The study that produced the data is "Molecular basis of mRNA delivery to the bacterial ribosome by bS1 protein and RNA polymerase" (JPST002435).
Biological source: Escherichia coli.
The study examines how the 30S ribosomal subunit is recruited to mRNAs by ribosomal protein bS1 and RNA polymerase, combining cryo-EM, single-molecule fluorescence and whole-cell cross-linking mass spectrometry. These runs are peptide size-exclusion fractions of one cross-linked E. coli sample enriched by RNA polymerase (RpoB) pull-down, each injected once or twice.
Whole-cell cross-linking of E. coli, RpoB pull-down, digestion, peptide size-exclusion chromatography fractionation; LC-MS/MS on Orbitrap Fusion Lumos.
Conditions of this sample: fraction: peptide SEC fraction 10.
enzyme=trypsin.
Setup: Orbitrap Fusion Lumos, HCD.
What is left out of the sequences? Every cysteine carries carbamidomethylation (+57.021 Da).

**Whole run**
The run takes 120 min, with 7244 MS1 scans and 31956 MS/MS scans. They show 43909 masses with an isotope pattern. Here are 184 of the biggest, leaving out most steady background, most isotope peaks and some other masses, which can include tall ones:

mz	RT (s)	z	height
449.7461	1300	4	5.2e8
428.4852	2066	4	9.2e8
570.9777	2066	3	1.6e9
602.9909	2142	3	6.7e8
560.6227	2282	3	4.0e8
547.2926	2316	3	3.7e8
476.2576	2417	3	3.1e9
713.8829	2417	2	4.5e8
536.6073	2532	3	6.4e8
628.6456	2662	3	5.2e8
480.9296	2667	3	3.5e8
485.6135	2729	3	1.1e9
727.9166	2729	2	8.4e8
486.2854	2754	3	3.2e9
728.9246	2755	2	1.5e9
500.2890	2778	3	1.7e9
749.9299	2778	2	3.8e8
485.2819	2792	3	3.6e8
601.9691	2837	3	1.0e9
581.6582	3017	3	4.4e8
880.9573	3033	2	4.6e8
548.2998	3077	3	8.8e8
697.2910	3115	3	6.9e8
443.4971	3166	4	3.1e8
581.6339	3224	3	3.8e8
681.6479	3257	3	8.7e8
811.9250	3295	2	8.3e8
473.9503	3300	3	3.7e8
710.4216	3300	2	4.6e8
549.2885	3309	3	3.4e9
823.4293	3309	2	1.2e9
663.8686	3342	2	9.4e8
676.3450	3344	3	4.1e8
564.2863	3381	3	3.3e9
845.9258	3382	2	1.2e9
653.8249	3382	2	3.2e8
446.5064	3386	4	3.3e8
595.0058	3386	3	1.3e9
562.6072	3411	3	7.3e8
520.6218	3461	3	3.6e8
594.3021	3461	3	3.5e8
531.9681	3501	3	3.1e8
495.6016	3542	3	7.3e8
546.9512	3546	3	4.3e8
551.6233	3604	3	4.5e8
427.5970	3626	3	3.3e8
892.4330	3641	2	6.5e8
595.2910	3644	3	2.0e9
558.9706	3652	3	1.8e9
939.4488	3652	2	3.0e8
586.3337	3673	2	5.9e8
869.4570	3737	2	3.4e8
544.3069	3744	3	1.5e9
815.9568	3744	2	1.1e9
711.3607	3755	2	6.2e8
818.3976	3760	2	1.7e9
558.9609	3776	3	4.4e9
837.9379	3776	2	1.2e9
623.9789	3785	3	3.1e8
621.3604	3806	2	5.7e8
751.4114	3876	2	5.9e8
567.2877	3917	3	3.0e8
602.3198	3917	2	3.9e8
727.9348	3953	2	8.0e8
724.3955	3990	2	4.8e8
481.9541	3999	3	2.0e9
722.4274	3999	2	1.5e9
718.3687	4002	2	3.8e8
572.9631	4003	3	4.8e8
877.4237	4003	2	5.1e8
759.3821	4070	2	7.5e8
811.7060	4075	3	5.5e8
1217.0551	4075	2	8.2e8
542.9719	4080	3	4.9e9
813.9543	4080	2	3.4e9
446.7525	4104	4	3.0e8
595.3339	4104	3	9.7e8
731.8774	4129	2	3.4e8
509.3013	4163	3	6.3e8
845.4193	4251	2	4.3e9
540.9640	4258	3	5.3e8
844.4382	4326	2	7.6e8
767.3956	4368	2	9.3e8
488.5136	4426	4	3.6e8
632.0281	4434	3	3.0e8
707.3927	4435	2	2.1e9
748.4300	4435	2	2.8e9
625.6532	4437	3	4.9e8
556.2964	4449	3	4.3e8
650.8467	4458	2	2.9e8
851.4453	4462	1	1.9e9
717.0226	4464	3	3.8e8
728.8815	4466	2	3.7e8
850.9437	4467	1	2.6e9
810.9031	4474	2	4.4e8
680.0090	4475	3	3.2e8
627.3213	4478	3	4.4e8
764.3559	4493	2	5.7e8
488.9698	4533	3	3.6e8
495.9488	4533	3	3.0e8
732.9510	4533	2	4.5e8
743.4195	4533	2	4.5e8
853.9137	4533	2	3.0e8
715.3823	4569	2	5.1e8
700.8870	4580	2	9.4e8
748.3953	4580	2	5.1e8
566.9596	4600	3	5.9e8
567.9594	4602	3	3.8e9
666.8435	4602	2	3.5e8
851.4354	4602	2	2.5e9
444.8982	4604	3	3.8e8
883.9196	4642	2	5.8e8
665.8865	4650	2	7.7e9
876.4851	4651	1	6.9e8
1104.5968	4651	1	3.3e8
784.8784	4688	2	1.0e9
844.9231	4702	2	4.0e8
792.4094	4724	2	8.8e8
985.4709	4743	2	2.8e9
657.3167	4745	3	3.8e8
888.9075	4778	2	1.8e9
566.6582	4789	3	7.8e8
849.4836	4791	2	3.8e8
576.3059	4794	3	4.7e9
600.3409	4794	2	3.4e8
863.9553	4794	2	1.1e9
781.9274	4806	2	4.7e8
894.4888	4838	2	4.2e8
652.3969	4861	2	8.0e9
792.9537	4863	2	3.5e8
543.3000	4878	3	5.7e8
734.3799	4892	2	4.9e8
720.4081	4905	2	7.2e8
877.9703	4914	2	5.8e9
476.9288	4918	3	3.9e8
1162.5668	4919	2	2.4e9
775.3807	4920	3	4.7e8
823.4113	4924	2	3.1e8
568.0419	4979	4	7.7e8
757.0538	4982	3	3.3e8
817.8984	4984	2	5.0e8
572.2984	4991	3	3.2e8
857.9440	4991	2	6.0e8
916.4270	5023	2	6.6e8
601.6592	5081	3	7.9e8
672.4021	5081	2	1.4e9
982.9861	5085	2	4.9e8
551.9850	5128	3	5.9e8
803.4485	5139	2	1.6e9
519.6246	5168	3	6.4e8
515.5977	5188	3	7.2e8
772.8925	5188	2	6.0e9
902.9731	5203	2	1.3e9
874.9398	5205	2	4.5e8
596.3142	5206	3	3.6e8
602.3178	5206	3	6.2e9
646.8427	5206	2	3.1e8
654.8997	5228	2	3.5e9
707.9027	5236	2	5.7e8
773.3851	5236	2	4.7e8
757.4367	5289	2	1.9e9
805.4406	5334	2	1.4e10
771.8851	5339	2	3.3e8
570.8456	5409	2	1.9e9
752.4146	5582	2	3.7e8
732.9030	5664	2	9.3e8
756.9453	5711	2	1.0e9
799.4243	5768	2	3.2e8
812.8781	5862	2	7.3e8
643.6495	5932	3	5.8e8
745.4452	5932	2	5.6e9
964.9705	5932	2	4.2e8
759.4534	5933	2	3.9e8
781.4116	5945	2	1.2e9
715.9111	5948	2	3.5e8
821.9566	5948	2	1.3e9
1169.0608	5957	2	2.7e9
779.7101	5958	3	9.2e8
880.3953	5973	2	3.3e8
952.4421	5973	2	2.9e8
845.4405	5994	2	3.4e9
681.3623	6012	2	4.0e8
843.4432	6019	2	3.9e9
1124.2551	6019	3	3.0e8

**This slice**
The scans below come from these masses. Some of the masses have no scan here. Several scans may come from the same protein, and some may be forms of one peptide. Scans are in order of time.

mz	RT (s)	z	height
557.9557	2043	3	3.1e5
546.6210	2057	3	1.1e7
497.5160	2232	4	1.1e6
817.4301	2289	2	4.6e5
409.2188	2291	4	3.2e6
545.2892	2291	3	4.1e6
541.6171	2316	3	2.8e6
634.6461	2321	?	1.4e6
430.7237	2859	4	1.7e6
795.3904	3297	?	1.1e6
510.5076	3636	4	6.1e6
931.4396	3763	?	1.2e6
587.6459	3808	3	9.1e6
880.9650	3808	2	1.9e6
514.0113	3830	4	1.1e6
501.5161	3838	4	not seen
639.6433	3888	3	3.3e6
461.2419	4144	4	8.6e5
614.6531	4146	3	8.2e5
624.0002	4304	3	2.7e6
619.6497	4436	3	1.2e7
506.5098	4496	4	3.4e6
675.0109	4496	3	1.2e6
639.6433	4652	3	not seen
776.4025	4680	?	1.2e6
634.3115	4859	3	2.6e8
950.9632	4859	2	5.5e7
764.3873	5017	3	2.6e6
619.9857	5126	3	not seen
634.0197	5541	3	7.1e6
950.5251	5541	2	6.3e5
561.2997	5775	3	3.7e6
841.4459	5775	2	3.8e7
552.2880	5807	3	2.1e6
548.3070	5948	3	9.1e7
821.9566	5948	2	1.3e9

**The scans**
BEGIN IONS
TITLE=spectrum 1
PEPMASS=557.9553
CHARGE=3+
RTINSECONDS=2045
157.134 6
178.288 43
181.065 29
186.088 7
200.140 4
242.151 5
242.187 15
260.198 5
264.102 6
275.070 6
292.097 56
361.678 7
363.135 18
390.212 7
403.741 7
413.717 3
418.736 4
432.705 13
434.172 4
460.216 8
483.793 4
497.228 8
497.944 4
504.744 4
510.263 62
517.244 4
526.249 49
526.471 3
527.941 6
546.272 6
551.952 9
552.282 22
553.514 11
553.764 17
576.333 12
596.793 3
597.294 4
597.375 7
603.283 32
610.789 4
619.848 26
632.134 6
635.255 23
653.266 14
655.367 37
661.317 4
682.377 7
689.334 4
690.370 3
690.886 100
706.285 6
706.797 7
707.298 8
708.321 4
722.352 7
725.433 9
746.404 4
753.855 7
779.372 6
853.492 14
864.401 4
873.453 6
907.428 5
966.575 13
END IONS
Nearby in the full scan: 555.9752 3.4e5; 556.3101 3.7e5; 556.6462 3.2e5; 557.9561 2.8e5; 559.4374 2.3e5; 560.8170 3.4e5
Likeliest peptide: M(diox)QAASGQLQQSHLLK
Confidence: 90%
Source protein: Large ribosomal subunit protein uL29 (rpmC, P0A7M8)
Labelled peaks: 186.088 [int. GQ], 242.151 [int. QL], 242.187 [y2-18], 260.198 [y2], 264.102 [a2], 275.070 [b2-17], 292.097 [b2], 363.135 [b3], 418.736 [y7-17(2+)], 434.172 [b4], 483.793 [y8(2+)], 551.952 [precursor-18(3+)], 552.282 [precursor-17(3+)], 576.333 [y10(2+)], 597.375 [y5], 619.848 [y11(2+)], 655.367 [y12(2+)], 682.377 [y13-17(2+)], 690.886 [y13(2+)], 706.285 [b7], 725.433 [y6], 746.404 [y14-17(2+)], 853.492 [y7], 966.575 [y8]

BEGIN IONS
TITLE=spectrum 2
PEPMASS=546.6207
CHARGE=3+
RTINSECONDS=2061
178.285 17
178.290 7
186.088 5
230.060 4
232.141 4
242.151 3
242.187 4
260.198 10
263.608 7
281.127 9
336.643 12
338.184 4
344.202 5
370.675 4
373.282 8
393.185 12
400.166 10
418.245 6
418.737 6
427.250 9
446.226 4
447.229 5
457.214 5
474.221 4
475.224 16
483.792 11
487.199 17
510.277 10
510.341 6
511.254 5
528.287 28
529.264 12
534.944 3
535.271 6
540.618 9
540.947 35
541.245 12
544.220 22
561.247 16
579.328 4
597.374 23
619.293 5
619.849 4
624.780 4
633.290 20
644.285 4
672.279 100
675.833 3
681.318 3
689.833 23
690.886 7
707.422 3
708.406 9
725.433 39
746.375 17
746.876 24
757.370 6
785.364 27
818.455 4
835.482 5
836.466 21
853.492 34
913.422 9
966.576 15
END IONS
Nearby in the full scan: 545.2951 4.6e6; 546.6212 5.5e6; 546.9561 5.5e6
Likeliest peptide: no peptide assigned

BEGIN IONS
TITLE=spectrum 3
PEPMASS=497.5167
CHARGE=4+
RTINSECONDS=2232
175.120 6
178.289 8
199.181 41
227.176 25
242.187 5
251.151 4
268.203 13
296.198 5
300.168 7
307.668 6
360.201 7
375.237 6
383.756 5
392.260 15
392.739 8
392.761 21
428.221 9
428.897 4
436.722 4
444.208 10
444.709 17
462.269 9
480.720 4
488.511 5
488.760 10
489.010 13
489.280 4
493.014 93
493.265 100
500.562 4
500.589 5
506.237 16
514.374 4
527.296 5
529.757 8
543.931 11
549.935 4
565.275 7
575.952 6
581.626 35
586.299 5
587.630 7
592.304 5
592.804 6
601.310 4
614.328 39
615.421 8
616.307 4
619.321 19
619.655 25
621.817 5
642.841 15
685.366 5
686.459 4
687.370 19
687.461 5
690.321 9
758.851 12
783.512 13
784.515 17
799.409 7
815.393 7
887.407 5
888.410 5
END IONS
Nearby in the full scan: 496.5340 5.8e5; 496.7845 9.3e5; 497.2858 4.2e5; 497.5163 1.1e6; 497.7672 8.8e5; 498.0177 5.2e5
Likeliest peptide: ILILHADHEQNAST(-h2o)STVR
Confidence: 25%
Source protein: Citrate synthase (gltA, P0ABH7), if the peptide is right
Labelled peaks: 175.120 [y1], 199.181 [a2], 227.176 [b2], 251.151 [int. LH], 307.668 [y6-18(2+)], 375.237 [y3], 428.897 [b11(3+)], 462.269 [y4], 493.014 [precursor-18(4+)], 493.265 [precursor-17(4+)], 527.296 [y5-18], 549.935 [y15(3+)], 587.630 [y16(3+)], 614.328 [y6-18], 642.841 [b11(2+)], 685.366 [y7-18], 690.321 [y13-18(2+)], 758.851 [y14-18(2+)], 799.409 [y8-18], 815.393 [y15-18(2+)]

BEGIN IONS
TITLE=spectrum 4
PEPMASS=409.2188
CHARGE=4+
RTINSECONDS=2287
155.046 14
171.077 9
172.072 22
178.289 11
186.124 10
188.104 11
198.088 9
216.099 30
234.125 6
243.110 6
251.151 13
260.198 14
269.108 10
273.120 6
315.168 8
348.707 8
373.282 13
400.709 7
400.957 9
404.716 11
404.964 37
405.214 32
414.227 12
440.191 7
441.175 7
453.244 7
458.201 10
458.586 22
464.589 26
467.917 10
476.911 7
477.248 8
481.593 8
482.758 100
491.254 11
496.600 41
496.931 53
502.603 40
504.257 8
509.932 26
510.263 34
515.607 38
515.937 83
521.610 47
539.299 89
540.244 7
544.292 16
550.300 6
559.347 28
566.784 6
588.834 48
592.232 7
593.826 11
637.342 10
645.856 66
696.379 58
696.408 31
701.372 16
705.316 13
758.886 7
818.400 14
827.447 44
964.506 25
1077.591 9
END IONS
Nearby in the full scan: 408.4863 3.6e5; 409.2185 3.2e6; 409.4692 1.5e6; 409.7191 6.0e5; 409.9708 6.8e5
Likeliest peptide: AGNTNVIHMHGELLK
Confidence: 99%
Source protein: NAD-dependent protein deacylase (cobB, Q8X8E0)
Labelled peaks: 172.072 [int. GN], 188.104 [int. NT-28], 198.088 [int. NT-18], 216.099 [int. NT], 243.110 [b3], 251.151 [int. IH], 260.198 [y2], 269.108 [int. HM], 273.120 [int. GNT], 315.168 [int. TNV], 348.707 [y6(2+)], 373.282 [y3], 404.716 [precursor-18(4+)], 404.964 [precursor-17(4+)], 405.214 [precursor-17(4+) M+1], 414.227 [y7(2+)], 440.191 [b5-18], 441.175 [b5-17], 458.201 [b5], 464.589 [y12(3+)], 482.758 [y8(2+)], 502.603 [y13(3+)], 521.610 [y14(3+)], 539.299 [y9(2+)], 540.244 [b6-17], 559.347 [y5], 588.834 [y10(2+)], 637.342 [y11-17(2+)], 645.856 [y11(2+)], 696.379 [y12(2+)], 696.408 [y6], 827.447 [y7], 964.506 [y8], 1077.591 [y9]

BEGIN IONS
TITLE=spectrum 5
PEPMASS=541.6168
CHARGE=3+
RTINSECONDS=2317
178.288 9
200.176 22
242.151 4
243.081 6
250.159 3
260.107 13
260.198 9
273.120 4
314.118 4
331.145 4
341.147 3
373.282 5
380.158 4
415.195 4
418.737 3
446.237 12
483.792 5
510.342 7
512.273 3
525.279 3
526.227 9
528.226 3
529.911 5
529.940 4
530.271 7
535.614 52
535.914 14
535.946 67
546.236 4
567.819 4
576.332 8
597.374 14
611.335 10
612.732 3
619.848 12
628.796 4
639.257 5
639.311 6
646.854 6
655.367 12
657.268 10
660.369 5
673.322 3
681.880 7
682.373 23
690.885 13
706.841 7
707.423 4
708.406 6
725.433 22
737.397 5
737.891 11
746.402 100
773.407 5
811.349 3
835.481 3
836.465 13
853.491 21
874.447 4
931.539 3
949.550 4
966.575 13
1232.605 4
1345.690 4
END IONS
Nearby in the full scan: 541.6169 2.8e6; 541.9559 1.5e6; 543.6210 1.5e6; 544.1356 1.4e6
Compared with scan 1, the neutral mass is about 49.02 Da lighter. Recurring here: that scan's y2, y5, y6, y7, y8 and y8(2+). Moved by the same mass: that scan's b7 to 657.268.
Likeliest peptide: MQAASGQ(-nh3)LQQSHLLK
Confidence: 75%
Source protein: Large ribosomal subunit protein uL29 (rpmC, P0A7M8), if the peptide is right
Labelled peaks: 242.151 [int. LQ], 243.081 [b2-17], 260.107 [b2], 260.198 [y2], 314.118 [b3-17], 331.145 [b3], 373.282 [y3], 418.737 [y7-17(2+)], 483.792 [y8(2+)], 510.342 [y4], 528.226 [b6-18], 535.614 [precursor-18(3+)], 535.946 [precursor-17(3+)], 546.236 [b6], 567.819 [y10(2+)], 597.374 [y5], 611.335 [y11(2+)], 639.257 [b7-18], 646.854 [y12(2+)], 657.268 [b7], 673.322 [b13-18(2+)], 682.373 [y13(2+)], 707.423 [y6-18], 708.406 [y6-17], 725.433 [y6], 737.397 [y14-18(2+)], 737.891 [y14-17(2+)], 746.402 [y14(2+)], 835.481 [y7-18], 836.465 [y7-17], 853.491 [y7], 949.550 [y8-17], 966.575 [y8]

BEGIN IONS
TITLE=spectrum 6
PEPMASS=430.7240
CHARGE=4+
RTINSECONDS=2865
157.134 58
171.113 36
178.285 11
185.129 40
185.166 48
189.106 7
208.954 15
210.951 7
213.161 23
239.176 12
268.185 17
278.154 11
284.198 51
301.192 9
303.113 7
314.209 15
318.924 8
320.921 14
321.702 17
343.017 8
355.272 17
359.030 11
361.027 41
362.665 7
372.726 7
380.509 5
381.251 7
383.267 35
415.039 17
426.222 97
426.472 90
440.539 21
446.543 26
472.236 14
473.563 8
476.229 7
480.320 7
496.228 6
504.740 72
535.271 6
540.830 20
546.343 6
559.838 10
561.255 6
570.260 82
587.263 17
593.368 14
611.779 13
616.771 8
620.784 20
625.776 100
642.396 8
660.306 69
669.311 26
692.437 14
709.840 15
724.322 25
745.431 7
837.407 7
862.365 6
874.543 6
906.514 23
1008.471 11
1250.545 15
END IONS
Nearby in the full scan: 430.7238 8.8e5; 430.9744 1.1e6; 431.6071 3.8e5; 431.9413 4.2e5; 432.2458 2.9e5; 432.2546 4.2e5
Likeliest peptide: VALVPTMGNLHDGHMK
Confidence: 99%
Source protein: Pantothenate synthetase (panC, Q8X930)
Labelled peaks: 157.134 [int. AL-28], 171.113 [b2], 185.129 [int. AL], 185.166 [int. LV-28], 213.161 [int. LV], 278.154 [y2], 284.198 [b3], 303.113 [int. MGN], 355.272 [a4], 362.665 [y6(2+)], 380.509 [y10(3+)], 381.251 [int. ALVP], 383.267 [b4], 426.222 [precursor-18(4+)], 426.472 [precursor-18(4+) M+1], 446.543 [y12(3+)], 472.236 [y4], 476.229 [y8(2+)], 480.320 [b5], 496.228 [y9-17(2+)], 504.740 [y9(2+)], 561.255 [y10-18(2+)], 570.260 [y10(2+)], 587.263 [y5], 611.779 [y11-18(2+)], 620.784 [y11(2+)], 660.306 [y12-18(2+)], 669.311 [y12(2+)], 709.840 [y13-18(2+)], 724.322 [y6], 837.407 [y7], 1008.471 [y9]

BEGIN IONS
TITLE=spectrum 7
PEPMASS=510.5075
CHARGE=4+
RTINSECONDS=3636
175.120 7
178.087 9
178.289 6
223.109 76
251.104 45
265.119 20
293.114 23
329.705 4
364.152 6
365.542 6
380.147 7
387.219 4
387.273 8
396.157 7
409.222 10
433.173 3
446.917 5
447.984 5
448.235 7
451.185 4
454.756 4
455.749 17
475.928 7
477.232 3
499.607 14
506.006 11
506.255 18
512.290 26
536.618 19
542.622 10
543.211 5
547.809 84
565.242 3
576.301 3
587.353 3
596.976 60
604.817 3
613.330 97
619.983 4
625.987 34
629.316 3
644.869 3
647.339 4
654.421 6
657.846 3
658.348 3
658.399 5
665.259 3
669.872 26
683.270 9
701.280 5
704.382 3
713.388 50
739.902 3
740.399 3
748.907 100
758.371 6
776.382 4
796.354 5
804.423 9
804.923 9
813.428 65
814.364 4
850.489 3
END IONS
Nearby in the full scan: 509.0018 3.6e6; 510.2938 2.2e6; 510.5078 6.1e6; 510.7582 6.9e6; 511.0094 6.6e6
Likeliest peptide: YSYEASLMALHDRDVIR
Confidence: 99%
Source protein: Formate acetyltransferase 1 (pflB, P09373)
Labelled peaks: 175.120 [y1], 223.109 [a2], 251.104 [b2], 265.119 [int. YE-28], 293.114 [int. YE], 329.705 [y5(2+)], 364.152 [int. YEA], 365.542 [y9(3+)], 380.147 [int. SYE], 387.219 [y6(2+)], 387.273 [y3], 396.157 [b3-18], 409.222 [y10(3+)], 446.917 [y11(3+)], 447.984 [y15(4+)], 448.235 [y15(4+) M+1], 451.185 [int. SYEA], 455.749 [y7(2+)], 475.928 [y12(3+)], 499.607 [y13(3+)], 506.006 [precursor-18(4+)], 506.255 [precursor-17(4+)], 512.290 [y8(2+)], 542.622 [y14(3+)], 543.211 [b4], 547.809 [y9(2+)], 596.976 [y15(3+)], 604.817 [y10-17(2+)], 613.330 [y10(2+)], 625.987 [y16(3+)], 658.399 [y5], 669.872 [y11(2+)], 683.270 [b6-18], 701.280 [b6], 704.382 [y12-18(2+)], 713.388 [y12(2+)], 739.902 [y13-18(2+)], 740.399 [y13-17(2+)], 748.907 [y13(2+)], 796.354 [b7-18], 804.423 [y14-18(2+)], 804.923 [y14-18(2+) M+1], 813.428 [y14(2+)], 814.364 [b7]

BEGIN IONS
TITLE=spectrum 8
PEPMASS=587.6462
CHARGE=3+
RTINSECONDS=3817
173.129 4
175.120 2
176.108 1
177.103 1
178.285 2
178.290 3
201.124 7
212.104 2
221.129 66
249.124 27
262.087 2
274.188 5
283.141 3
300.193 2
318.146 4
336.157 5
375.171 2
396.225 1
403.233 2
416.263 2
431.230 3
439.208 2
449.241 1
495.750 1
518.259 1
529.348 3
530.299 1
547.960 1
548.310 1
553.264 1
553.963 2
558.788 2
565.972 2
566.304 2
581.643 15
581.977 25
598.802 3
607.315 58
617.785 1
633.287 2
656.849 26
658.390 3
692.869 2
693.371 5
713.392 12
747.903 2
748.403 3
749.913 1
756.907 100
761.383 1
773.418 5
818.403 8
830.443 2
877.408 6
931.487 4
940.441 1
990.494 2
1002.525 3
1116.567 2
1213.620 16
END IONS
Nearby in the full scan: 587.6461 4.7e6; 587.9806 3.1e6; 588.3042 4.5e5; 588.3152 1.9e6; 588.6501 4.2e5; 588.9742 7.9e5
Likeliest peptide: TFSIVPNALGKDDEVR
Confidence: 99%
Source protein: Formate acetyltransferase 1 (pflB, P09373)
Labelled peaks: 173.129 [int. SI-28], 175.120 [y1], 201.124 [int. SI], 212.104 [int. PN], 221.129 [a2], 249.124 [b2], 274.188 [y2], 283.141 [int. PNA], 300.193 [int. SIV], 318.146 [b3-18], 336.157 [b3], 396.225 [int. PNAL], 403.233 [y3], 431.230 [b4-18], 449.241 [b4], 518.259 [y4], 530.299 [b5-18], 548.310 [b5], 553.963 [y15(3+)], 558.788 [y10(2+)], 581.643 [precursor-18(3+)], 581.977 [precursor-18(3+) M+1], 598.802 [y11-17(2+)], 607.315 [y11(2+)], 633.287 [y5], 656.849 [y12(2+)], 713.392 [y13(2+)], 747.903 [y14-18(2+)], 748.403 [y14-18(2+) M+1], 756.907 [y14(2+)], 761.383 [y6], 818.403 [y7], 830.443 [b8], 931.487 [y8], 1002.525 [y9], 1116.567 [y10], 1213.620 [y11]

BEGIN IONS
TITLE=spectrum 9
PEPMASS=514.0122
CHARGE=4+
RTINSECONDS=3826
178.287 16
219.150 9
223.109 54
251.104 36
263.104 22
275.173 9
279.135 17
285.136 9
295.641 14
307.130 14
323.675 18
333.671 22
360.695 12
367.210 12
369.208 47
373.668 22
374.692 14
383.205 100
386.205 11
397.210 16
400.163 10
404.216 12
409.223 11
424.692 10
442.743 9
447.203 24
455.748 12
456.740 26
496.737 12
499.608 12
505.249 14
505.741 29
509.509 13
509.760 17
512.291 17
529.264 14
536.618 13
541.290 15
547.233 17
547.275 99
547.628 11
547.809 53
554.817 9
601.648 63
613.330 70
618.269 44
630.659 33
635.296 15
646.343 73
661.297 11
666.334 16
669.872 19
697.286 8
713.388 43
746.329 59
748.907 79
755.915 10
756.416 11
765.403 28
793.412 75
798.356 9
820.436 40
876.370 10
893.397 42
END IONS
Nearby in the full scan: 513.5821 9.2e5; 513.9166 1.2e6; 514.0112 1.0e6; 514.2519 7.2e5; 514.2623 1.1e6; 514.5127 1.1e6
Against scan 7, this peptide measures about 14.02 Da heavier. Recurring here: that scan's y8(2+), y9(2+), y10(2+), y10(3+), y11(2+), y12(2+), y13(2+) and y13(3+). Moved by the same mass, divided by the ion's charge: that scan's y14(2+) to 820.436, y15(3+) to 601.648, y16(3+) to 630.659.
Likeliest peptide: YSYE(me)ASLMALHDRDVIR
Confidence: 90%
Source protein: Formate acetyltransferase 1 (pflB, P09373)
Labelled peaks: 223.109 [a2], 251.104 [b2], 409.223 [y10(3+)], 455.748 [y7(2+)], 499.608 [y13(3+)], 509.509 [precursor-18(4+)], 509.760 [precursor-17(4+)], 512.291 [y8(2+)], 547.809 [y9(2+)], 601.648 [y15(3+)], 613.330 [y10(2+)], 630.659 [y16(3+)], 669.872 [y11(2+)], 697.286 [b6-18], 713.388 [y12(2+)], 748.907 [y13(2+)], 820.436 [y14(2+)]

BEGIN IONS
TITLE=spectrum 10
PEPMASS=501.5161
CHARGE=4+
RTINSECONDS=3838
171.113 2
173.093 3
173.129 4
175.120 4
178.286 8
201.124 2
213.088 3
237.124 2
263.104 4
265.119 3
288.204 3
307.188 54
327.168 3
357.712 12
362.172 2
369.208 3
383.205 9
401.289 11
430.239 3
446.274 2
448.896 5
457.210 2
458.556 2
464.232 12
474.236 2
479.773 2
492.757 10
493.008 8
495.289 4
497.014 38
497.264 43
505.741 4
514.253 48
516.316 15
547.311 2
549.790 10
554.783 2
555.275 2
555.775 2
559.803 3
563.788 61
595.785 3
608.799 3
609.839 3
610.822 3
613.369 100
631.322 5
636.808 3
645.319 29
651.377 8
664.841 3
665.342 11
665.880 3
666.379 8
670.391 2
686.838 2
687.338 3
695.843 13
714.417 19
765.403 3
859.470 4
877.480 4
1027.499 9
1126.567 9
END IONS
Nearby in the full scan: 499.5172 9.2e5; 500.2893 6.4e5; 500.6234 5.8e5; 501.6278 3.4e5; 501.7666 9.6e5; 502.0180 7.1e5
Likeliest peptide: KTHNQGVFDVYTPDILR
Confidence: 99%
Source protein: Formate acetyltransferase 1 (pflB, P09373)
Labelled peaks: 175.120 [y1], 213.088 [int. PD], 237.124 [int. YT-28], 263.104 [int. FD], 265.119 [int. YT], 288.204 [y2], 307.188 [y5(2+)], 357.712 [y6(2+)], 362.172 [int. VFD], 383.205 [b7(2+)], 401.289 [y3], 430.239 [y7-18(2+)], 464.232 [b12(3+)], 479.773 [y8-18(2+)], 497.014 [precursor-18(4+)], 497.264 [precursor-17(4+)], 505.741 [b9-17(2+)], 514.253 [b9(2+)], 516.316 [y4], 554.783 [b10-18(2+)], 555.275 [b10-17(2+)], 555.775 [b10-17(2+) M+1], 563.788 [b10(2+)], 610.822 [y10-18(2+)], 613.369 [y5], 636.808 [b11-17(2+)], 645.319 [b11(2+)], 686.838 [b12-18(2+)], 687.338 [b12-18(2+) M+1], 695.843 [b12(2+)], 714.417 [y6], 765.403 [b7], 859.470 [y7-18], 877.480 [y7], 1027.499 [b9], 1126.567 [b10]

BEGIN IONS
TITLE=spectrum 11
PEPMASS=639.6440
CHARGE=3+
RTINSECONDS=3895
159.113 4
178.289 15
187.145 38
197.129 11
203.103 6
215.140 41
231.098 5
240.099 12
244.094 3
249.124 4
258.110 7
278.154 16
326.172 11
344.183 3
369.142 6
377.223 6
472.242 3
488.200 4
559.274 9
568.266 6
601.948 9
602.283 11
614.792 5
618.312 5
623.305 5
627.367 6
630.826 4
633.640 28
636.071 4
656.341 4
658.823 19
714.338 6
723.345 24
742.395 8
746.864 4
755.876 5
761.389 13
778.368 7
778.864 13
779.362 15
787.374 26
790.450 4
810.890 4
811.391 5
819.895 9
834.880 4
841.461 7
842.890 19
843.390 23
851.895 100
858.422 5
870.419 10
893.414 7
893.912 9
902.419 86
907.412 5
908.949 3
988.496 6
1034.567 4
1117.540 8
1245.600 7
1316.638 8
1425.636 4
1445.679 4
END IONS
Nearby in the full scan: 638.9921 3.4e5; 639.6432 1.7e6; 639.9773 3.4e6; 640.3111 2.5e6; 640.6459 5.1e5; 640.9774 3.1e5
Likeliest peptide: ITEQEAQEM(ox)VDHLVMK
Confidence: 99%
Source protein: Formate acetyltransferase 1 (pflB, P09373)
Labelled peaks: 187.145 [a2], 197.129 [b2-18], 203.103 [int. TE-28], 215.140 [b2], 231.098 [int. TE], 240.099 [int. EQ-18], 258.110 [int. EQ], 278.154 [y2], 326.172 [b3-18], 344.183 [b3], 377.223 [y3], 472.242 [b4], 488.200 [int. TEQE], 559.274 [y9(2+)], 568.266 [y14(3+)], 601.948 [y15(3+)], 602.283 [y15(3+) M+1], 614.792 [y10-17(2+)], 618.312 [precursor-64(3+)], 623.305 [y10(2+)], 627.367 [y5], 633.640 [precursor-18(3+)], 658.823 [y11(2+)], 714.338 [y12-18(2+)], 723.345 [y12(2+)], 742.395 [y6], 778.368 [y13-18(2+)], 778.864 [y13-17(2+)], 779.362 [y13-17(2+) M+1], 787.374 [y13(2+)], 819.895 [y14-64(2+)], 841.461 [y7], 842.890 [y14-18(2+)], 843.390 [y14-18(2+) M+1], 851.895 [y14(2+)], 870.419 [y15-64(2+)], 893.414 [y15-18(2+)], 893.912 [y15-17(2+)], 902.419 [y15(2+)], 988.496 [y8], 1117.540 [y9], 1245.600 [y10], 1316.638 [y11], 1445.679 [y12]

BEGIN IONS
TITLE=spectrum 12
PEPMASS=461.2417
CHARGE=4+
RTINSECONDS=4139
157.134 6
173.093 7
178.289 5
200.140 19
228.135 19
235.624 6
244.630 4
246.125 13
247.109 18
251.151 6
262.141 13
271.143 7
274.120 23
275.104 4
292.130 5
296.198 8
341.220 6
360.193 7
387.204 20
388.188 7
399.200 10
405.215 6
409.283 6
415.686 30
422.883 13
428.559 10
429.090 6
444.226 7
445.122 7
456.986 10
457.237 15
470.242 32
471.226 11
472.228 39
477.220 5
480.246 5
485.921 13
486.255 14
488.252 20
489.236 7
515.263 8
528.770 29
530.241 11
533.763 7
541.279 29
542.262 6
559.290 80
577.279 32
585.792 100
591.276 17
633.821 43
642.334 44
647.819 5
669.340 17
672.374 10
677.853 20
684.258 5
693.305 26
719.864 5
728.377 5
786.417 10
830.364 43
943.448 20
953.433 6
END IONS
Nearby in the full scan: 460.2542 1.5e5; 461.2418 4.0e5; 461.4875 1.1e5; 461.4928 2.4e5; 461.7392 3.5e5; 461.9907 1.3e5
Likeliest peptide: QYIT(-h2o)ALNIIHYMHDK
Confidence: 90%
Source protein: Formate acetyltransferase 1 (pflB, P09373)
Labelled peaks: 200.140 [int. LN-28], 228.135 [int. LN], 251.151 [int. IH], 262.141 [y2], 274.120 [b2-18], 275.104 [b2-17], 292.130 [b2], 341.220 [int. LNI], 360.193 [int. YIT(-h2o)], 387.204 [b3-18], 388.188 [b3-17], 399.200 [y3], 405.215 [b3], 415.686 [y6(2+)], 428.559 [y10(3+)], 456.986 [precursor-17(4+)], 457.237 [precursor-17(4+) M+1], 470.242 [b4-18], 471.226 [b4-17], 472.228 [y7(2+)], 488.252 [b4], 528.770 [y8(2+)], 530.241 [y4], 541.279 [b5-18], 542.262 [b5-17], 559.290 [b5], 577.279 [y9-17(2+)], 585.792 [y9(2+)], 633.821 [y10-17(2+)], 642.334 [y10(2+)], 669.340 [y11-17(2+)], 672.374 [b6], 677.853 [y11(2+)], 693.305 [y5], 786.417 [b7], 830.364 [y6], 943.448 [y7]

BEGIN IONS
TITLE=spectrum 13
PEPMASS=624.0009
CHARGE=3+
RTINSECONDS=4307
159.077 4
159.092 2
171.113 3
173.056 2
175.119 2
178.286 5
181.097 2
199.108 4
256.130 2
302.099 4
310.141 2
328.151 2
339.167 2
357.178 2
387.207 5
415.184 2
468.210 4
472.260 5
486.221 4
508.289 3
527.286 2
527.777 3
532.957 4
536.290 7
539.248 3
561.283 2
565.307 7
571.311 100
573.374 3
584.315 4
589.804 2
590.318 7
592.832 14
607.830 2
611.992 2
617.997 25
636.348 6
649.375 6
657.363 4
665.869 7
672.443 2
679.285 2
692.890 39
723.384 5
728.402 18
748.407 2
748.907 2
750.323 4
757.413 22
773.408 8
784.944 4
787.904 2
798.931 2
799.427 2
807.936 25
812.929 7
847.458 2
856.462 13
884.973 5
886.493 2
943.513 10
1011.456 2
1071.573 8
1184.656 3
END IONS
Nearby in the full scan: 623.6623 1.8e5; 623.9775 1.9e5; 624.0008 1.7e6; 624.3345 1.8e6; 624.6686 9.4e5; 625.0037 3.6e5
Likeliest peptide: TGPTESLIQGLHQSVFR
Confidence: 99%
Source protein: Bifunctional aspartokinase/homoserine dehydrogenase 2 (metL, P00562)
Labelled peaks: 159.077 [b2], 171.113 [int. GL], 175.119 [y1], 181.097 [int. PT-18], 199.108 [int. PT], 256.130 [b3], 310.141 [int. PTE-18], 328.151 [int. PTE], 339.167 [b4-18], 357.178 [b4], 387.207 [y6(2+)], 415.184 [int. PTES], 468.210 [b5-18], 472.260 [y8(2+)], 486.221 [b5], 508.289 [y4], 527.286 [y9-18(2+)], 527.777 [y9-17(2+)], 536.290 [y9(2+)], 571.311 [y15(3+)], 584.315 [y10-17(2+)], 590.318 [y16(3+)], 592.832 [y10(2+)], 617.997 [precursor-18(3+)], 636.348 [y5], 649.375 [y11(2+)], 692.890 [y12(2+)], 748.407 [y13-18(2+)], 748.907 [y13-18(2+) M+1], 757.413 [y13(2+)], 773.408 [y6], 798.931 [y14-18(2+)], 799.427 [b8], 807.936 [y14(2+)], 847.458 [y15-18(2+)], 856.462 [y15(2+)], 884.973 [y16(2+)], 886.493 [y7], 943.513 [y8], 1071.573 [y9], 1184.656 [y10]

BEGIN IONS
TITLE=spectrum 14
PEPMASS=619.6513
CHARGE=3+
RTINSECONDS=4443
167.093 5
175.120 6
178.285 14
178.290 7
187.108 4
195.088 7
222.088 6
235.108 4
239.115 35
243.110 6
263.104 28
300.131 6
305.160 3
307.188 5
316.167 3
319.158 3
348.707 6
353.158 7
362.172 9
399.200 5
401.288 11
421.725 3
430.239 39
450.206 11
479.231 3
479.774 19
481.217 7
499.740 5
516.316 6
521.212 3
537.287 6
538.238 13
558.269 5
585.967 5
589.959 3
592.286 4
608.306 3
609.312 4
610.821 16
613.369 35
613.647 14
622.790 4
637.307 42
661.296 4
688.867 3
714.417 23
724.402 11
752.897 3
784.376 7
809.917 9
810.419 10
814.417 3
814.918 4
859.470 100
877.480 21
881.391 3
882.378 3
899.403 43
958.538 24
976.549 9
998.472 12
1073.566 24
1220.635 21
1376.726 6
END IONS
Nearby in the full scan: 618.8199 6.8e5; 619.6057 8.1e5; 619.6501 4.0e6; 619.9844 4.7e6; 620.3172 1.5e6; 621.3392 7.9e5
Against scan 10, this peptide measures about 146.10 Da lighter. Shared peaks include scan 10's y1, y3, y4, y5 and y5(2+). Moved by the same mass, divided by the ion's charge: scan 10's b12(2+) to 622.790 (b11(2+) here).
Likeliest peptide: THNQGVFDVYT(-h2o)PDILR
Confidence: 60%
Source protein: Formate acetyltransferase 1 (pflB, P09373), if the peptide is right
Labelled peaks: 175.120 [y1], 235.108 [int. FD-28], 239.115 [b2], 243.110 [int. NQ], 263.104 [int. FD], 300.131 [int. NQG], 307.188 [y5(2+)], 319.158 [b6(2+)], 348.707 [y6(2+)], 353.158 [b3], 362.172 [int. VFD], 399.200 [int. NQGV], 401.288 [y3], 421.725 [y7-17(2+)], 430.239 [y7(2+)], 450.206 [b8(2+)], 479.774 [y8(2+)], 481.217 [b4], 499.740 [b9(2+)], 516.316 [y4], 521.212 [b5-17], 537.287 [y9(2+)], 538.238 [b5], 585.967 [y15(3+)], 609.312 [a6], 610.821 [y10(2+)], 613.369 [y5], 613.647 [precursor-18(3+)], 622.790 [b11(2+)], 637.307 [b6], 688.867 [y12(2+)], 752.897 [y13(2+)], 784.376 [b7], 809.917 [y14(2+)], 810.419 [y14(2+) M+1], 859.470 [y7], 881.391 [b8-18], 882.378 [b8-17], 899.403 [b8], 958.538 [y8], 998.472 [b9], 1073.566 [y9], 1220.635 [y10], 1376.726 [y12]

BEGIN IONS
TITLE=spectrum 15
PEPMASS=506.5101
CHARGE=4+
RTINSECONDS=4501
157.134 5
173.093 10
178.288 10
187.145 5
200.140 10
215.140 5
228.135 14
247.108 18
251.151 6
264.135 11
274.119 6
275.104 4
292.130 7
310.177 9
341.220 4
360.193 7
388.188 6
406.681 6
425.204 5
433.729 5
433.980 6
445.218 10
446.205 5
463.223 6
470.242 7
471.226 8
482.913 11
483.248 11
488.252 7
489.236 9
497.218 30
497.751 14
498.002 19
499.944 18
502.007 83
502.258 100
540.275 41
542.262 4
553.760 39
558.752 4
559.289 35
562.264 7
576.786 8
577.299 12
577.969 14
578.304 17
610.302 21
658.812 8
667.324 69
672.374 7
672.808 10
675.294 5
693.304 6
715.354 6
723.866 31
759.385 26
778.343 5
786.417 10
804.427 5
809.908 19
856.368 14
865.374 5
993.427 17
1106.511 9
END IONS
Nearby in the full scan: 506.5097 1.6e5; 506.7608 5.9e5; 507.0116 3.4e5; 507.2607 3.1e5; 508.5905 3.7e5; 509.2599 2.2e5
Likeliest peptide: QYITALNIIHYMHDKY
Confidence: 99%
Source protein: Formate acetyltransferase 1 (pflB, P09373)
Labelled peaks: 173.093 [int. TA], 187.145 [int. IT-28], 200.140 [int. LN-28], 215.140 [int. IT], 228.135 [int. LN], 251.151 [int. IH], 264.135 [a2], 274.119 [b2-18], 275.104 [b2-17], 292.130 [b2], 310.177 [y2], 341.220 [int. LNI], 388.188 [b3-17], 425.204 [y3], 433.729 [y14(4+)], 433.980 [y14(4+) M+1], 445.218 [y10(3+)], 482.913 [y11(3+)], 483.248 [y11(3+) M+1], 488.252 [b4-18], 489.236 [b4-17], 497.218 [y7(2+)], 502.007 [precursor-18(4+)], 502.258 [precursor-17(4+)], 540.275 [y13(3+)], 553.760 [y8(2+)], 559.289 [b5-18], 562.264 [y4], 577.299 [b5], 577.969 [y14(3+)], 578.304 [y14(3+) M+1], 610.302 [y9(2+)], 658.812 [y10-17(2+)], 667.324 [y10(2+)], 672.374 [b6-18], 675.294 [y5-18], 693.304 [y5], 715.354 [y11-17(2+)], 723.866 [y11(2+)], 759.385 [y12(2+)], 786.417 [b7-18], 804.427 [b7], 809.908 [y13(2+)], 856.368 [y6], 993.427 [y7], 1106.511 [y8]

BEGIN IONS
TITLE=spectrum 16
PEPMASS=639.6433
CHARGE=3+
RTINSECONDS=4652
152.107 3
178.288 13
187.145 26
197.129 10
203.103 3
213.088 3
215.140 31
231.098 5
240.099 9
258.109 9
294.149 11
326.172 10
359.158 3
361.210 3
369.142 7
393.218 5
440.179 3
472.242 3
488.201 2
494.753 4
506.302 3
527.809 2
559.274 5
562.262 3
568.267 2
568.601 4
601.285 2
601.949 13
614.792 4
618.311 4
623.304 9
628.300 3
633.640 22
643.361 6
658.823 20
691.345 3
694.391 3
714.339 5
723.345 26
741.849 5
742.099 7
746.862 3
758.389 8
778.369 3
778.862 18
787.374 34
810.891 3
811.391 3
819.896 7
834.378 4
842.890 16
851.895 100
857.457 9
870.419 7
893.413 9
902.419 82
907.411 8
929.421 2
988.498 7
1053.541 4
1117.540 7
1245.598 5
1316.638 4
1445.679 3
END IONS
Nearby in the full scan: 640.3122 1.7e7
Same precursor as scan 11, but 13 min later. A modification may sit on another residue here, which would move the fragments between the two sites. Shared peaks include that scan's y11(2+), y12, y12(2+), y13(2+), y14(2+), y14(3+), y15(2+) and y15(3+).
Likeliest peptide: ITEQEAQEMVDHLVM(ox)K
Confidence: 99%
Source protein: Formate acetyltransferase 1 (pflB, P09373)
Labelled peaks: 187.145 [a2], 197.129 [b2-18], 203.103 [int. TE-28], 213.088 [int. TE-18], 215.140 [b2], 231.098 [int. TE], 240.099 [int. EQ-18], 258.109 [int. EQ], 294.149 [y2], 326.172 [b3-18], 359.158 [int. TEQ], 393.218 [y3], 472.242 [b4], 488.201 [int. TEQE], 494.753 [y8(2+)], 506.302 [y4], 559.274 [y9(2+)], 568.267 [y14(3+)], 568.601 [y14(3+) M+1], 601.285 [b5], 601.949 [y15(3+)], 614.792 [y10-17(2+)], 618.311 [precursor-64(3+)], 623.304 [y10(2+)], 633.640 [precursor-18(3+)], 643.361 [y5], 658.823 [y11(2+)], 691.345 [y12-64(2+)], 694.391 [y6-64], 714.339 [y12-18(2+)], 723.345 [y12(2+)], 758.389 [y6], 778.369 [y13-18(2+)], 778.862 [y13-17(2+)], 787.374 [y13(2+)], 819.896 [y14-64(2+)], 842.890 [y14-18(2+)], 851.895 [y14(2+)], 857.457 [y7], 870.419 [y15-64(2+)], 893.413 [y15-18(2+)], 902.419 [y15(2+)], 929.421 [b8], 988.498 [y8], 1053.541 [y9-64], 1117.540 [y9], 1245.598 [y10], 1316.638 [y11], 1445.679 [y12]

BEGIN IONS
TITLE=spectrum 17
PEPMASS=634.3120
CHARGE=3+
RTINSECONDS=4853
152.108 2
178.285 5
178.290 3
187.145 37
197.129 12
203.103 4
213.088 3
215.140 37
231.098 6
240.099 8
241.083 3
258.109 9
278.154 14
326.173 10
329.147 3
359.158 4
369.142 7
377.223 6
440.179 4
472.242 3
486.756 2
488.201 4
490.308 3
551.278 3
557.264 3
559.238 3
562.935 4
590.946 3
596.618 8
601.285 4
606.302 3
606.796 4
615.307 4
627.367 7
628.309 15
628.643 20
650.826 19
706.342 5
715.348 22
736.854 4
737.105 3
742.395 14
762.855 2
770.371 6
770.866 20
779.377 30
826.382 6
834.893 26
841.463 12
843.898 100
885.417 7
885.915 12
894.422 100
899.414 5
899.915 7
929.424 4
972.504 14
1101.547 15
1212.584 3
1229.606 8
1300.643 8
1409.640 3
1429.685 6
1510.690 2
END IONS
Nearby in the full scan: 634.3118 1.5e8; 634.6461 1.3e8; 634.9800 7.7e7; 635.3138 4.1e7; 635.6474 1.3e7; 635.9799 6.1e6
Compared with scan 16, the neutral mass is about 15.99 Da lighter. The peaks in common include scan 16's b2, b4, b5 and b8. Shifted by that mass: that scan's y2 to 278.154, y3 to 377.223, y4 to 490.308, y5 to 627.367, y6 to 742.395.
Likeliest peptide: ITEQEAQEMVDHLVMK
Confidence: 99%
Source protein: Formate acetyltransferase 1 (pflB, P09373)
Labelled peaks: 187.145 [a2], 197.129 [b2-18], 203.103 [int. TE-28], 213.088 [int. TE-18], 215.140 [b2], 231.098 [int. TE], 240.099 [int. EQ-18], 258.109 [int. EQ], 278.154 [y2], 326.173 [b3-18], 329.147 [int. QEA], 359.158 [int. TEQ], 377.223 [y3], 472.242 [b4], 486.756 [y8(2+)], 488.201 [int. TEQE], 490.308 [y4], 551.278 [y9(2+)], 562.935 [y14(3+)], 596.618 [y15(3+)], 601.285 [b5], 606.302 [y10-18(2+)], 606.796 [y10-17(2+)], 615.307 [y10(2+)], 627.367 [y5], 628.309 [precursor-18(3+)], 628.643 [precursor-17(3+)], 650.826 [y11(2+)], 706.342 [y12-18(2+)], 715.348 [y12(2+)], 742.395 [y6], 762.855 [b13(2+)], 770.371 [y13-18(2+)], 770.866 [y13-17(2+)], 779.377 [y13(2+)], 834.893 [y14-18(2+)], 841.463 [y7], 843.898 [y14(2+)], 885.417 [y15-18(2+)], 885.915 [y15-17(2+)], 894.422 [y15(2+)], 929.424 [b8], 972.504 [y8], 1101.547 [y9], 1212.584 [y10-17], 1229.606 [y10], 1300.643 [y11], 1429.685 [y12]

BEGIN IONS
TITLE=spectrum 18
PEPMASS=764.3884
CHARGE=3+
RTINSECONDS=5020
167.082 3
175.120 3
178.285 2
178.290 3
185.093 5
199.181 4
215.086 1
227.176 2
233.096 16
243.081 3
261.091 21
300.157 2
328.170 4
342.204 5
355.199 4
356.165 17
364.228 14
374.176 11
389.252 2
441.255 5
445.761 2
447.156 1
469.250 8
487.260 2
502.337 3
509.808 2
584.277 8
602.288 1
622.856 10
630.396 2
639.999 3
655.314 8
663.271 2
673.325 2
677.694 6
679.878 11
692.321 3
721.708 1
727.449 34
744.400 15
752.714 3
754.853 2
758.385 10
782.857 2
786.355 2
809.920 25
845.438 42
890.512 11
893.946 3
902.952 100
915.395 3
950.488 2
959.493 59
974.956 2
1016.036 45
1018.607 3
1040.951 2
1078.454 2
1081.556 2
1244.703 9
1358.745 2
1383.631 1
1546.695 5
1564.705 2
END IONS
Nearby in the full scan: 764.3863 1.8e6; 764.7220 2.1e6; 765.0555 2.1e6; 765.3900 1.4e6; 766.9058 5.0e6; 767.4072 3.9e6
Likeliest peptide: EMLLDAMENPEKYPQLTIR
Confidence: 99%
Source protein: Formate acetyltransferase 1 (pflB, P09373)
Labelled peaks: 175.120 [y1], 199.181 [int. LL-28], 227.176 [int. LL], 233.096 [a2], 243.081 [b2-18], 261.091 [b2], 300.157 [int. LDA], 342.204 [int. LLD], 355.199 [int. PEK], 356.165 [b3-18], 364.228 [y6(2+)], 374.176 [b3], 389.252 [y3], 445.761 [y7(2+)], 447.156 [int. DAME], 469.250 [b4-18], 487.260 [b4], 502.337 [y4], 509.808 [y8(2+)], 584.277 [b5-18], 602.288 [b5], 622.856 [y10(2+)], 630.396 [y5], 639.999 [y16(3+)], 655.314 [b6-18], 673.325 [b6], 677.694 [y17(3+)], 679.878 [y11(2+)], 692.321 [b12-18(2+)], 727.449 [y6], 744.400 [y12(2+)], 758.385 [precursor-18(3+)], 782.857 [b13(2+)], 786.355 [b7-18], 809.920 [y13(2+)], 845.438 [y14(2+)], 890.512 [y7], 893.946 [y15-18(2+)], 902.952 [y15(2+)], 915.395 [b8-18], 950.488 [y16-18(2+)], 959.493 [y16(2+)], 1016.036 [y17(2+)], 1018.607 [y8], 1081.556 [y18(2+)], 1244.703 [y10], 1358.745 [y11], 1383.631 [b12-18], 1546.695 [b13-18], 1564.705 [b13]

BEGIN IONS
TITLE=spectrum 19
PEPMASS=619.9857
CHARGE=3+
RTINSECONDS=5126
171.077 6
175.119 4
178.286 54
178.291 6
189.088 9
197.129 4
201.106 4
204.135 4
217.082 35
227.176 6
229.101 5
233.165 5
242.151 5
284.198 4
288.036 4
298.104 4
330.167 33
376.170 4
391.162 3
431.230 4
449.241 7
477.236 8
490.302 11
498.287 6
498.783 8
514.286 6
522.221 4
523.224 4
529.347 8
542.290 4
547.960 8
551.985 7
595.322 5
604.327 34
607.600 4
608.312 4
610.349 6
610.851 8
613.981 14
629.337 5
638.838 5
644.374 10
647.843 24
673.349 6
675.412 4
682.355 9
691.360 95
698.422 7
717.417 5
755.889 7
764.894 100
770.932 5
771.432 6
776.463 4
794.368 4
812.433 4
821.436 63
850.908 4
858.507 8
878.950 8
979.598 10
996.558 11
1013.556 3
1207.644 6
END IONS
Likeliest peptide: TDLFSSPDHTLDALGLR
Confidence: 99%
Source protein: Sulfur carrier protein TusA (tusA, P0A892)
Labelled peaks: 175.119 [y1], 189.088 [a2], 217.082 [b2], 242.151 [int. ALG], 284.198 [int. LGL], 330.167 [b3], 449.241 [a4], 477.236 [b4], 498.287 [y9(2+)], 529.347 [y5], 547.960 [y15(3+)], 595.322 [y11-18(2+)], 604.327 [y11(2+)], 613.981 [precursor-18(3+)], 638.838 [y12-18(2+)], 644.374 [y6], 647.843 [y12(2+)], 682.355 [y13-18(2+)], 691.360 [y13(2+)], 755.889 [y14-18(2+)], 764.894 [y14(2+)], 812.433 [y15-18(2+)], 821.436 [y15(2+)], 858.507 [y8], 878.950 [y16(2+)], 1207.644 [y11]

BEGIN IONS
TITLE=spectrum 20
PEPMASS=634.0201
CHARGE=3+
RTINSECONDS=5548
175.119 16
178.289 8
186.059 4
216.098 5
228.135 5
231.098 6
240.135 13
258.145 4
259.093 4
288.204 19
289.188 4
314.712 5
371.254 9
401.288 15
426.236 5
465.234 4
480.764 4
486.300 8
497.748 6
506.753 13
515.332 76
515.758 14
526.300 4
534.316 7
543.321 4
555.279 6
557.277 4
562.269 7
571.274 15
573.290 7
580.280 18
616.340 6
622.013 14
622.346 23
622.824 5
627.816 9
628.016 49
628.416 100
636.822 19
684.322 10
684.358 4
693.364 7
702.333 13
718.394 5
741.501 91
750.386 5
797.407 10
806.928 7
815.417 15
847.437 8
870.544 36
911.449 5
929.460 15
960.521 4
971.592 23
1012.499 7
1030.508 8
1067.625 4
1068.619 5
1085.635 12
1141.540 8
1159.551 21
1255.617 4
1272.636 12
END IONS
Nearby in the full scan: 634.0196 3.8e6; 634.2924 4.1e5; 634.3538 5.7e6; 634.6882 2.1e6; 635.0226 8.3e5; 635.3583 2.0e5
Likeliest peptide: EKSVEELNTELLNLLR
Confidence: 99%
Source protein: Large ribosomal subunit protein uL29 (rpmC, P0A7M8)
Labelled peaks: 175.119 [y1], 216.098 [int. NT], 228.135 [int. LN], 231.098 [int. TE], 240.135 [b2-18], 258.145 [b2], 259.093 [int. EE], 288.204 [y2], 314.712 [y5(2+)], 371.254 [y6(2+)], 401.288 [y3], 426.236 [b4-18], 465.234 [b8(2+)], 486.300 [y8(2+)], 506.753 [b9-18(2+)], 515.332 [y4], 515.758 [b9(2+)], 534.316 [y9-18(2+)], 543.321 [y9(2+)], 555.279 [b5-18], 571.274 [b10-18(2+)], 573.290 [b5], 580.280 [b10(2+)], 627.816 [b11-18(2+)], 628.016 [precursor-18(3+)], 628.416 [y5], 636.822 [b11(2+)], 684.322 [b6-18], 684.358 [b12-18(2+)], 693.364 [b12(2+)], 702.333 [b6], 741.501 [y6], 750.386 [b13(2+)], 797.407 [b7-18], 806.928 [b14(2+)], 815.417 [b7], 870.544 [y7], 911.449 [b8-18], 929.460 [b8], 971.592 [y8], 1012.499 [b9-18], 1030.508 [b9], 1067.625 [y9-18], 1085.635 [y9], 1141.540 [b10-18], 1159.551 [b10], 1255.617 [b11-17], 1272.636 [b11]

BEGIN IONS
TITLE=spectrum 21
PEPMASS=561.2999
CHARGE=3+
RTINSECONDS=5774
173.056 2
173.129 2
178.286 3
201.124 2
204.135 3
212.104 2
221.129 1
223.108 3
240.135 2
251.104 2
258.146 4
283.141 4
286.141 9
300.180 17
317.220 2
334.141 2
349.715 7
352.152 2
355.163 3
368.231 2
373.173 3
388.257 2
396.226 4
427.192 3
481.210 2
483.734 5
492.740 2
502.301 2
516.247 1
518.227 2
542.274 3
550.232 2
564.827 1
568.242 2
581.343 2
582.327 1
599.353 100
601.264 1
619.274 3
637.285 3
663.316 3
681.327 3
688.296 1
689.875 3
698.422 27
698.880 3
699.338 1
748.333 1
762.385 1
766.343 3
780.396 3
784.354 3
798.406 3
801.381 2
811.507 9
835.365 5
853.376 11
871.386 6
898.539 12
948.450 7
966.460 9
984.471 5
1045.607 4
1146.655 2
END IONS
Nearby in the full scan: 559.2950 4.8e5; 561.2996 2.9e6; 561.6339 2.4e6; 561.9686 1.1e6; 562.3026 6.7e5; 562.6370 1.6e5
Likeliest peptide: DGISYTFSIVPNALGK
Confidence: 99%
Source protein: Formate acetyltransferase 1 (pflB, P09373)
Labelled peaks: 173.056 [b2], 173.129 [int. IS-28], 201.124 [int. IS], 204.135 [y2], 212.104 [int. PN], 223.108 [int. SY-28], 251.104 [int. SY], 258.146 [a3], 283.141 [int. PNA], 286.141 [b3], 300.180 [y6(2+)], 317.220 [y3], 334.141 [int. SYT-18], 349.715 [y7(2+)], 352.152 [int. SYT], 355.163 [b4-18], 373.173 [b4], 388.257 [y4], 396.226 [int. PNAL], 502.301 [y5], 518.227 [b5-18], 564.827 [y11-18(2+)], 582.327 [y6-17], 599.353 [y6], 619.274 [b6-18], 637.285 [b6], 689.875 [y13-18(2+)], 698.422 [y7], 698.880 [y13(2+)], 766.343 [b7-18], 784.354 [b7], 811.507 [y8], 853.376 [b8-18], 871.386 [b8], 898.539 [y9], 966.460 [b9-18], 984.471 [b9], 1045.607 [y10], 1146.655 [y11]

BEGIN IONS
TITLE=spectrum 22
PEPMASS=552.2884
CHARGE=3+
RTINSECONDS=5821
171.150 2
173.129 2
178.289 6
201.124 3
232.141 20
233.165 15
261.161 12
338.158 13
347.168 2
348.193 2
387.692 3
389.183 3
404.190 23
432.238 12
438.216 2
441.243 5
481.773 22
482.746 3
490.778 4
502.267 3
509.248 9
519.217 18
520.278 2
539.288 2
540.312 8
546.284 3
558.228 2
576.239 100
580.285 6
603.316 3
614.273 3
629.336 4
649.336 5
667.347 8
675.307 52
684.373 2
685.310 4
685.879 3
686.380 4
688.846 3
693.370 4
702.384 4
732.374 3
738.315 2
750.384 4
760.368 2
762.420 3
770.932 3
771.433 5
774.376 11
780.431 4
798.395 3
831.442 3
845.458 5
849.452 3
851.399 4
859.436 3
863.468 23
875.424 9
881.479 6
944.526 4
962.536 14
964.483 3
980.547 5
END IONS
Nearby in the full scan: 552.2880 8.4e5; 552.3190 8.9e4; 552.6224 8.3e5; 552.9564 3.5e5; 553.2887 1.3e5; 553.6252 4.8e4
Likeliest peptide: no confident match

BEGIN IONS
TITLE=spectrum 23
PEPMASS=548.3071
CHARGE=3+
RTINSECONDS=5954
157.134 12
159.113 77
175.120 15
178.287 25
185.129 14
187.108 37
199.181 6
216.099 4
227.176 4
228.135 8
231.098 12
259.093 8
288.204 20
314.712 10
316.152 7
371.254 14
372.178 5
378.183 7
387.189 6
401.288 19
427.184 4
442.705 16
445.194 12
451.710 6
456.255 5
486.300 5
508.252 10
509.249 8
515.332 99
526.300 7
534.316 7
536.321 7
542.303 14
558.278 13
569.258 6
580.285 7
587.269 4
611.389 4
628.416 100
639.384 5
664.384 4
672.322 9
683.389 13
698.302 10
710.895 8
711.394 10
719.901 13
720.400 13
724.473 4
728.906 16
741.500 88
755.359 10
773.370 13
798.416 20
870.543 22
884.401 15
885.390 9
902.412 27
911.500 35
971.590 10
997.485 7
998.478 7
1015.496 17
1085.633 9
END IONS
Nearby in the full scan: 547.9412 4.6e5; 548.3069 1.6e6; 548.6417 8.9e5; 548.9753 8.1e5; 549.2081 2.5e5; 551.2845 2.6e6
Relative to scan 20, the neutral mass is about 257.14 Da lighter. The peaks in common include scan 20's y5, y5(2+), y6, y6(2+), y7, y8, y8(2+) and y9. Moved by the same mass: scan 20's b5 to 316.152 (b3 here), b6 to 445.194 (b4 here), b7 to 558.278 (b5 here), b8 to 672.322 (b6 here), b9 to 773.370 (b7 here).
Likeliest peptide: SVEELNTELLNLLR
Confidence: 99%
Source protein: Large ribosomal subunit protein uL29 (rpmC, P0A7M8)
Labelled peaks: 159.113 [a2], 175.120 [y1], 187.108 [b2], 199.181 [int. LL-28], 216.099 [int. NT], 227.176 [int. LL], 228.135 [int. LN], 231.098 [int. TE], 259.093 [int. EE], 288.204 [y2], 314.712 [y5(2+)], 316.152 [b3], 371.254 [y6(2+)], 372.178 [int. EEL], 401.288 [y3], 427.184 [b4-18], 445.194 [b4], 486.300 [y8(2+)], 515.332 [y4], 534.316 [y9-18(2+)], 542.303 [precursor-18(3+)], 558.278 [b5], 611.389 [y5-17], 628.416 [y5], 664.384 [y11(2+)], 672.322 [b6], 719.901 [y12-18(2+)], 720.400 [y12-18(2+) M+1], 724.473 [y6-17], 728.906 [y12(2+)], 741.500 [y6], 755.359 [b7-18], 773.370 [b7], 870.543 [y7], 884.401 [b8-18], 885.390 [b8-17], 902.412 [b8], 971.590 [y8], 997.485 [b9-18], 998.478 [b9-17], 1015.496 [b9], 1085.633 [y9]

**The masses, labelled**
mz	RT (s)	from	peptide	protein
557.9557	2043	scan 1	M(diox)QAASGQLQQSHLLK	rpmC
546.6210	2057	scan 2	unassigned	-
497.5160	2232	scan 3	ILILHADHEQNAST(-h2o)STVR (only a guess)	gltA, if the peptide is right
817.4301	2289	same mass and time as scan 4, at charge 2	AGNTNVIHMHGELLK	cobB
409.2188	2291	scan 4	AGNTNVIHMHGELLK	cobB
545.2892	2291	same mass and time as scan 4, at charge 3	AGNTNVIHMHGELLK	cobB
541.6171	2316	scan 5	MQAASGQ(-nh3)LQQSHLLK (uncertain)	rpmC, if the peptide is right
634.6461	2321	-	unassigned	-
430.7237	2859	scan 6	VALVPTMGNLHDGHMK	panC
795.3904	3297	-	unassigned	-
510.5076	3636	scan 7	YSYEASLMALHDRDVIR	pflB
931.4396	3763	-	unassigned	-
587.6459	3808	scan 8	TFSIVPNALGKDDEVR	pflB
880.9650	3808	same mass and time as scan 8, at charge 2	TFSIVPNALGKDDEVR	pflB
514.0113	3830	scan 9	YSYE(me)ASLMALHDRDVIR	pflB
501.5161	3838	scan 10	KTHNQGVFDVYTPDILR	pflB
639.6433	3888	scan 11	ITEQEAQEM(ox)VDHLVMK	pflB
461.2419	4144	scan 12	QYIT(-h2o)ALNIIHYMHDK	pflB
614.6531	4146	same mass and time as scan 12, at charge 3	QYIT(-h2o)ALNIIHYMHDK	pflB
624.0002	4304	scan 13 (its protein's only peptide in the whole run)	TGPTESLIQGLHQSVFR	metL (rests on one peptide)
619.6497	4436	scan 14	THNQGVFDVYT(-h2o)PDILR (uncertain)	pflB, if the peptide is right
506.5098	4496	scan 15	QYITALNIIHYMHDKY	pflB
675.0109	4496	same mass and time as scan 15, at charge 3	QYITALNIIHYMHDKY	pflB
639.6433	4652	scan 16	ITEQEAQEMVDHLVM(ox)K	pflB
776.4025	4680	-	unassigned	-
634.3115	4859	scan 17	ITEQEAQEMVDHLVMK	pflB
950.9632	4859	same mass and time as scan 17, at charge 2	ITEQEAQEMVDHLVMK	pflB
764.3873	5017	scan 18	EMLLDAMENPEKYPQLTIR	pflB
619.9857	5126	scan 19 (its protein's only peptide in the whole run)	TDLFSSPDHTLDALGLR	tusA (rests on one peptide)
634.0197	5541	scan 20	EKSVEELNTELLNLLR	rpmC
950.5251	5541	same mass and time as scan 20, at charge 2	EKSVEELNTELLNLLR	rpmC
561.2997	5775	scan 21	DGISYTFSIVPNALGK	pflB
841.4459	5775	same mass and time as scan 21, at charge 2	DGISYTFSIVPNALGK	pflB
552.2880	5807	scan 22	unassigned	-
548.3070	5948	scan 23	SVEELNTELLNLLR	rpmC
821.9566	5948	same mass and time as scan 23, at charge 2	SVEELNTELLNLLR	rpmC

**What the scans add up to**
- Scans 1, 20 and 23: 3 peptides of Large ribosomal subunit protein uL29 (rpmC, P0A7M8). These scans cover residues 8-23 and 30-44 of its 63 residues. Scan 5 may belong here too.
- Scans 7, 8, 9, 10, 11, 12, 15, 16, 17, 18 and 21: 8 peptides of Formate acetyltransferase 1 (pflB, P09373). These scans cover residues 143-159, 297-312, 490-521, 662-682 and 714-732 of its 760 residues. Scan 14 may belong here too.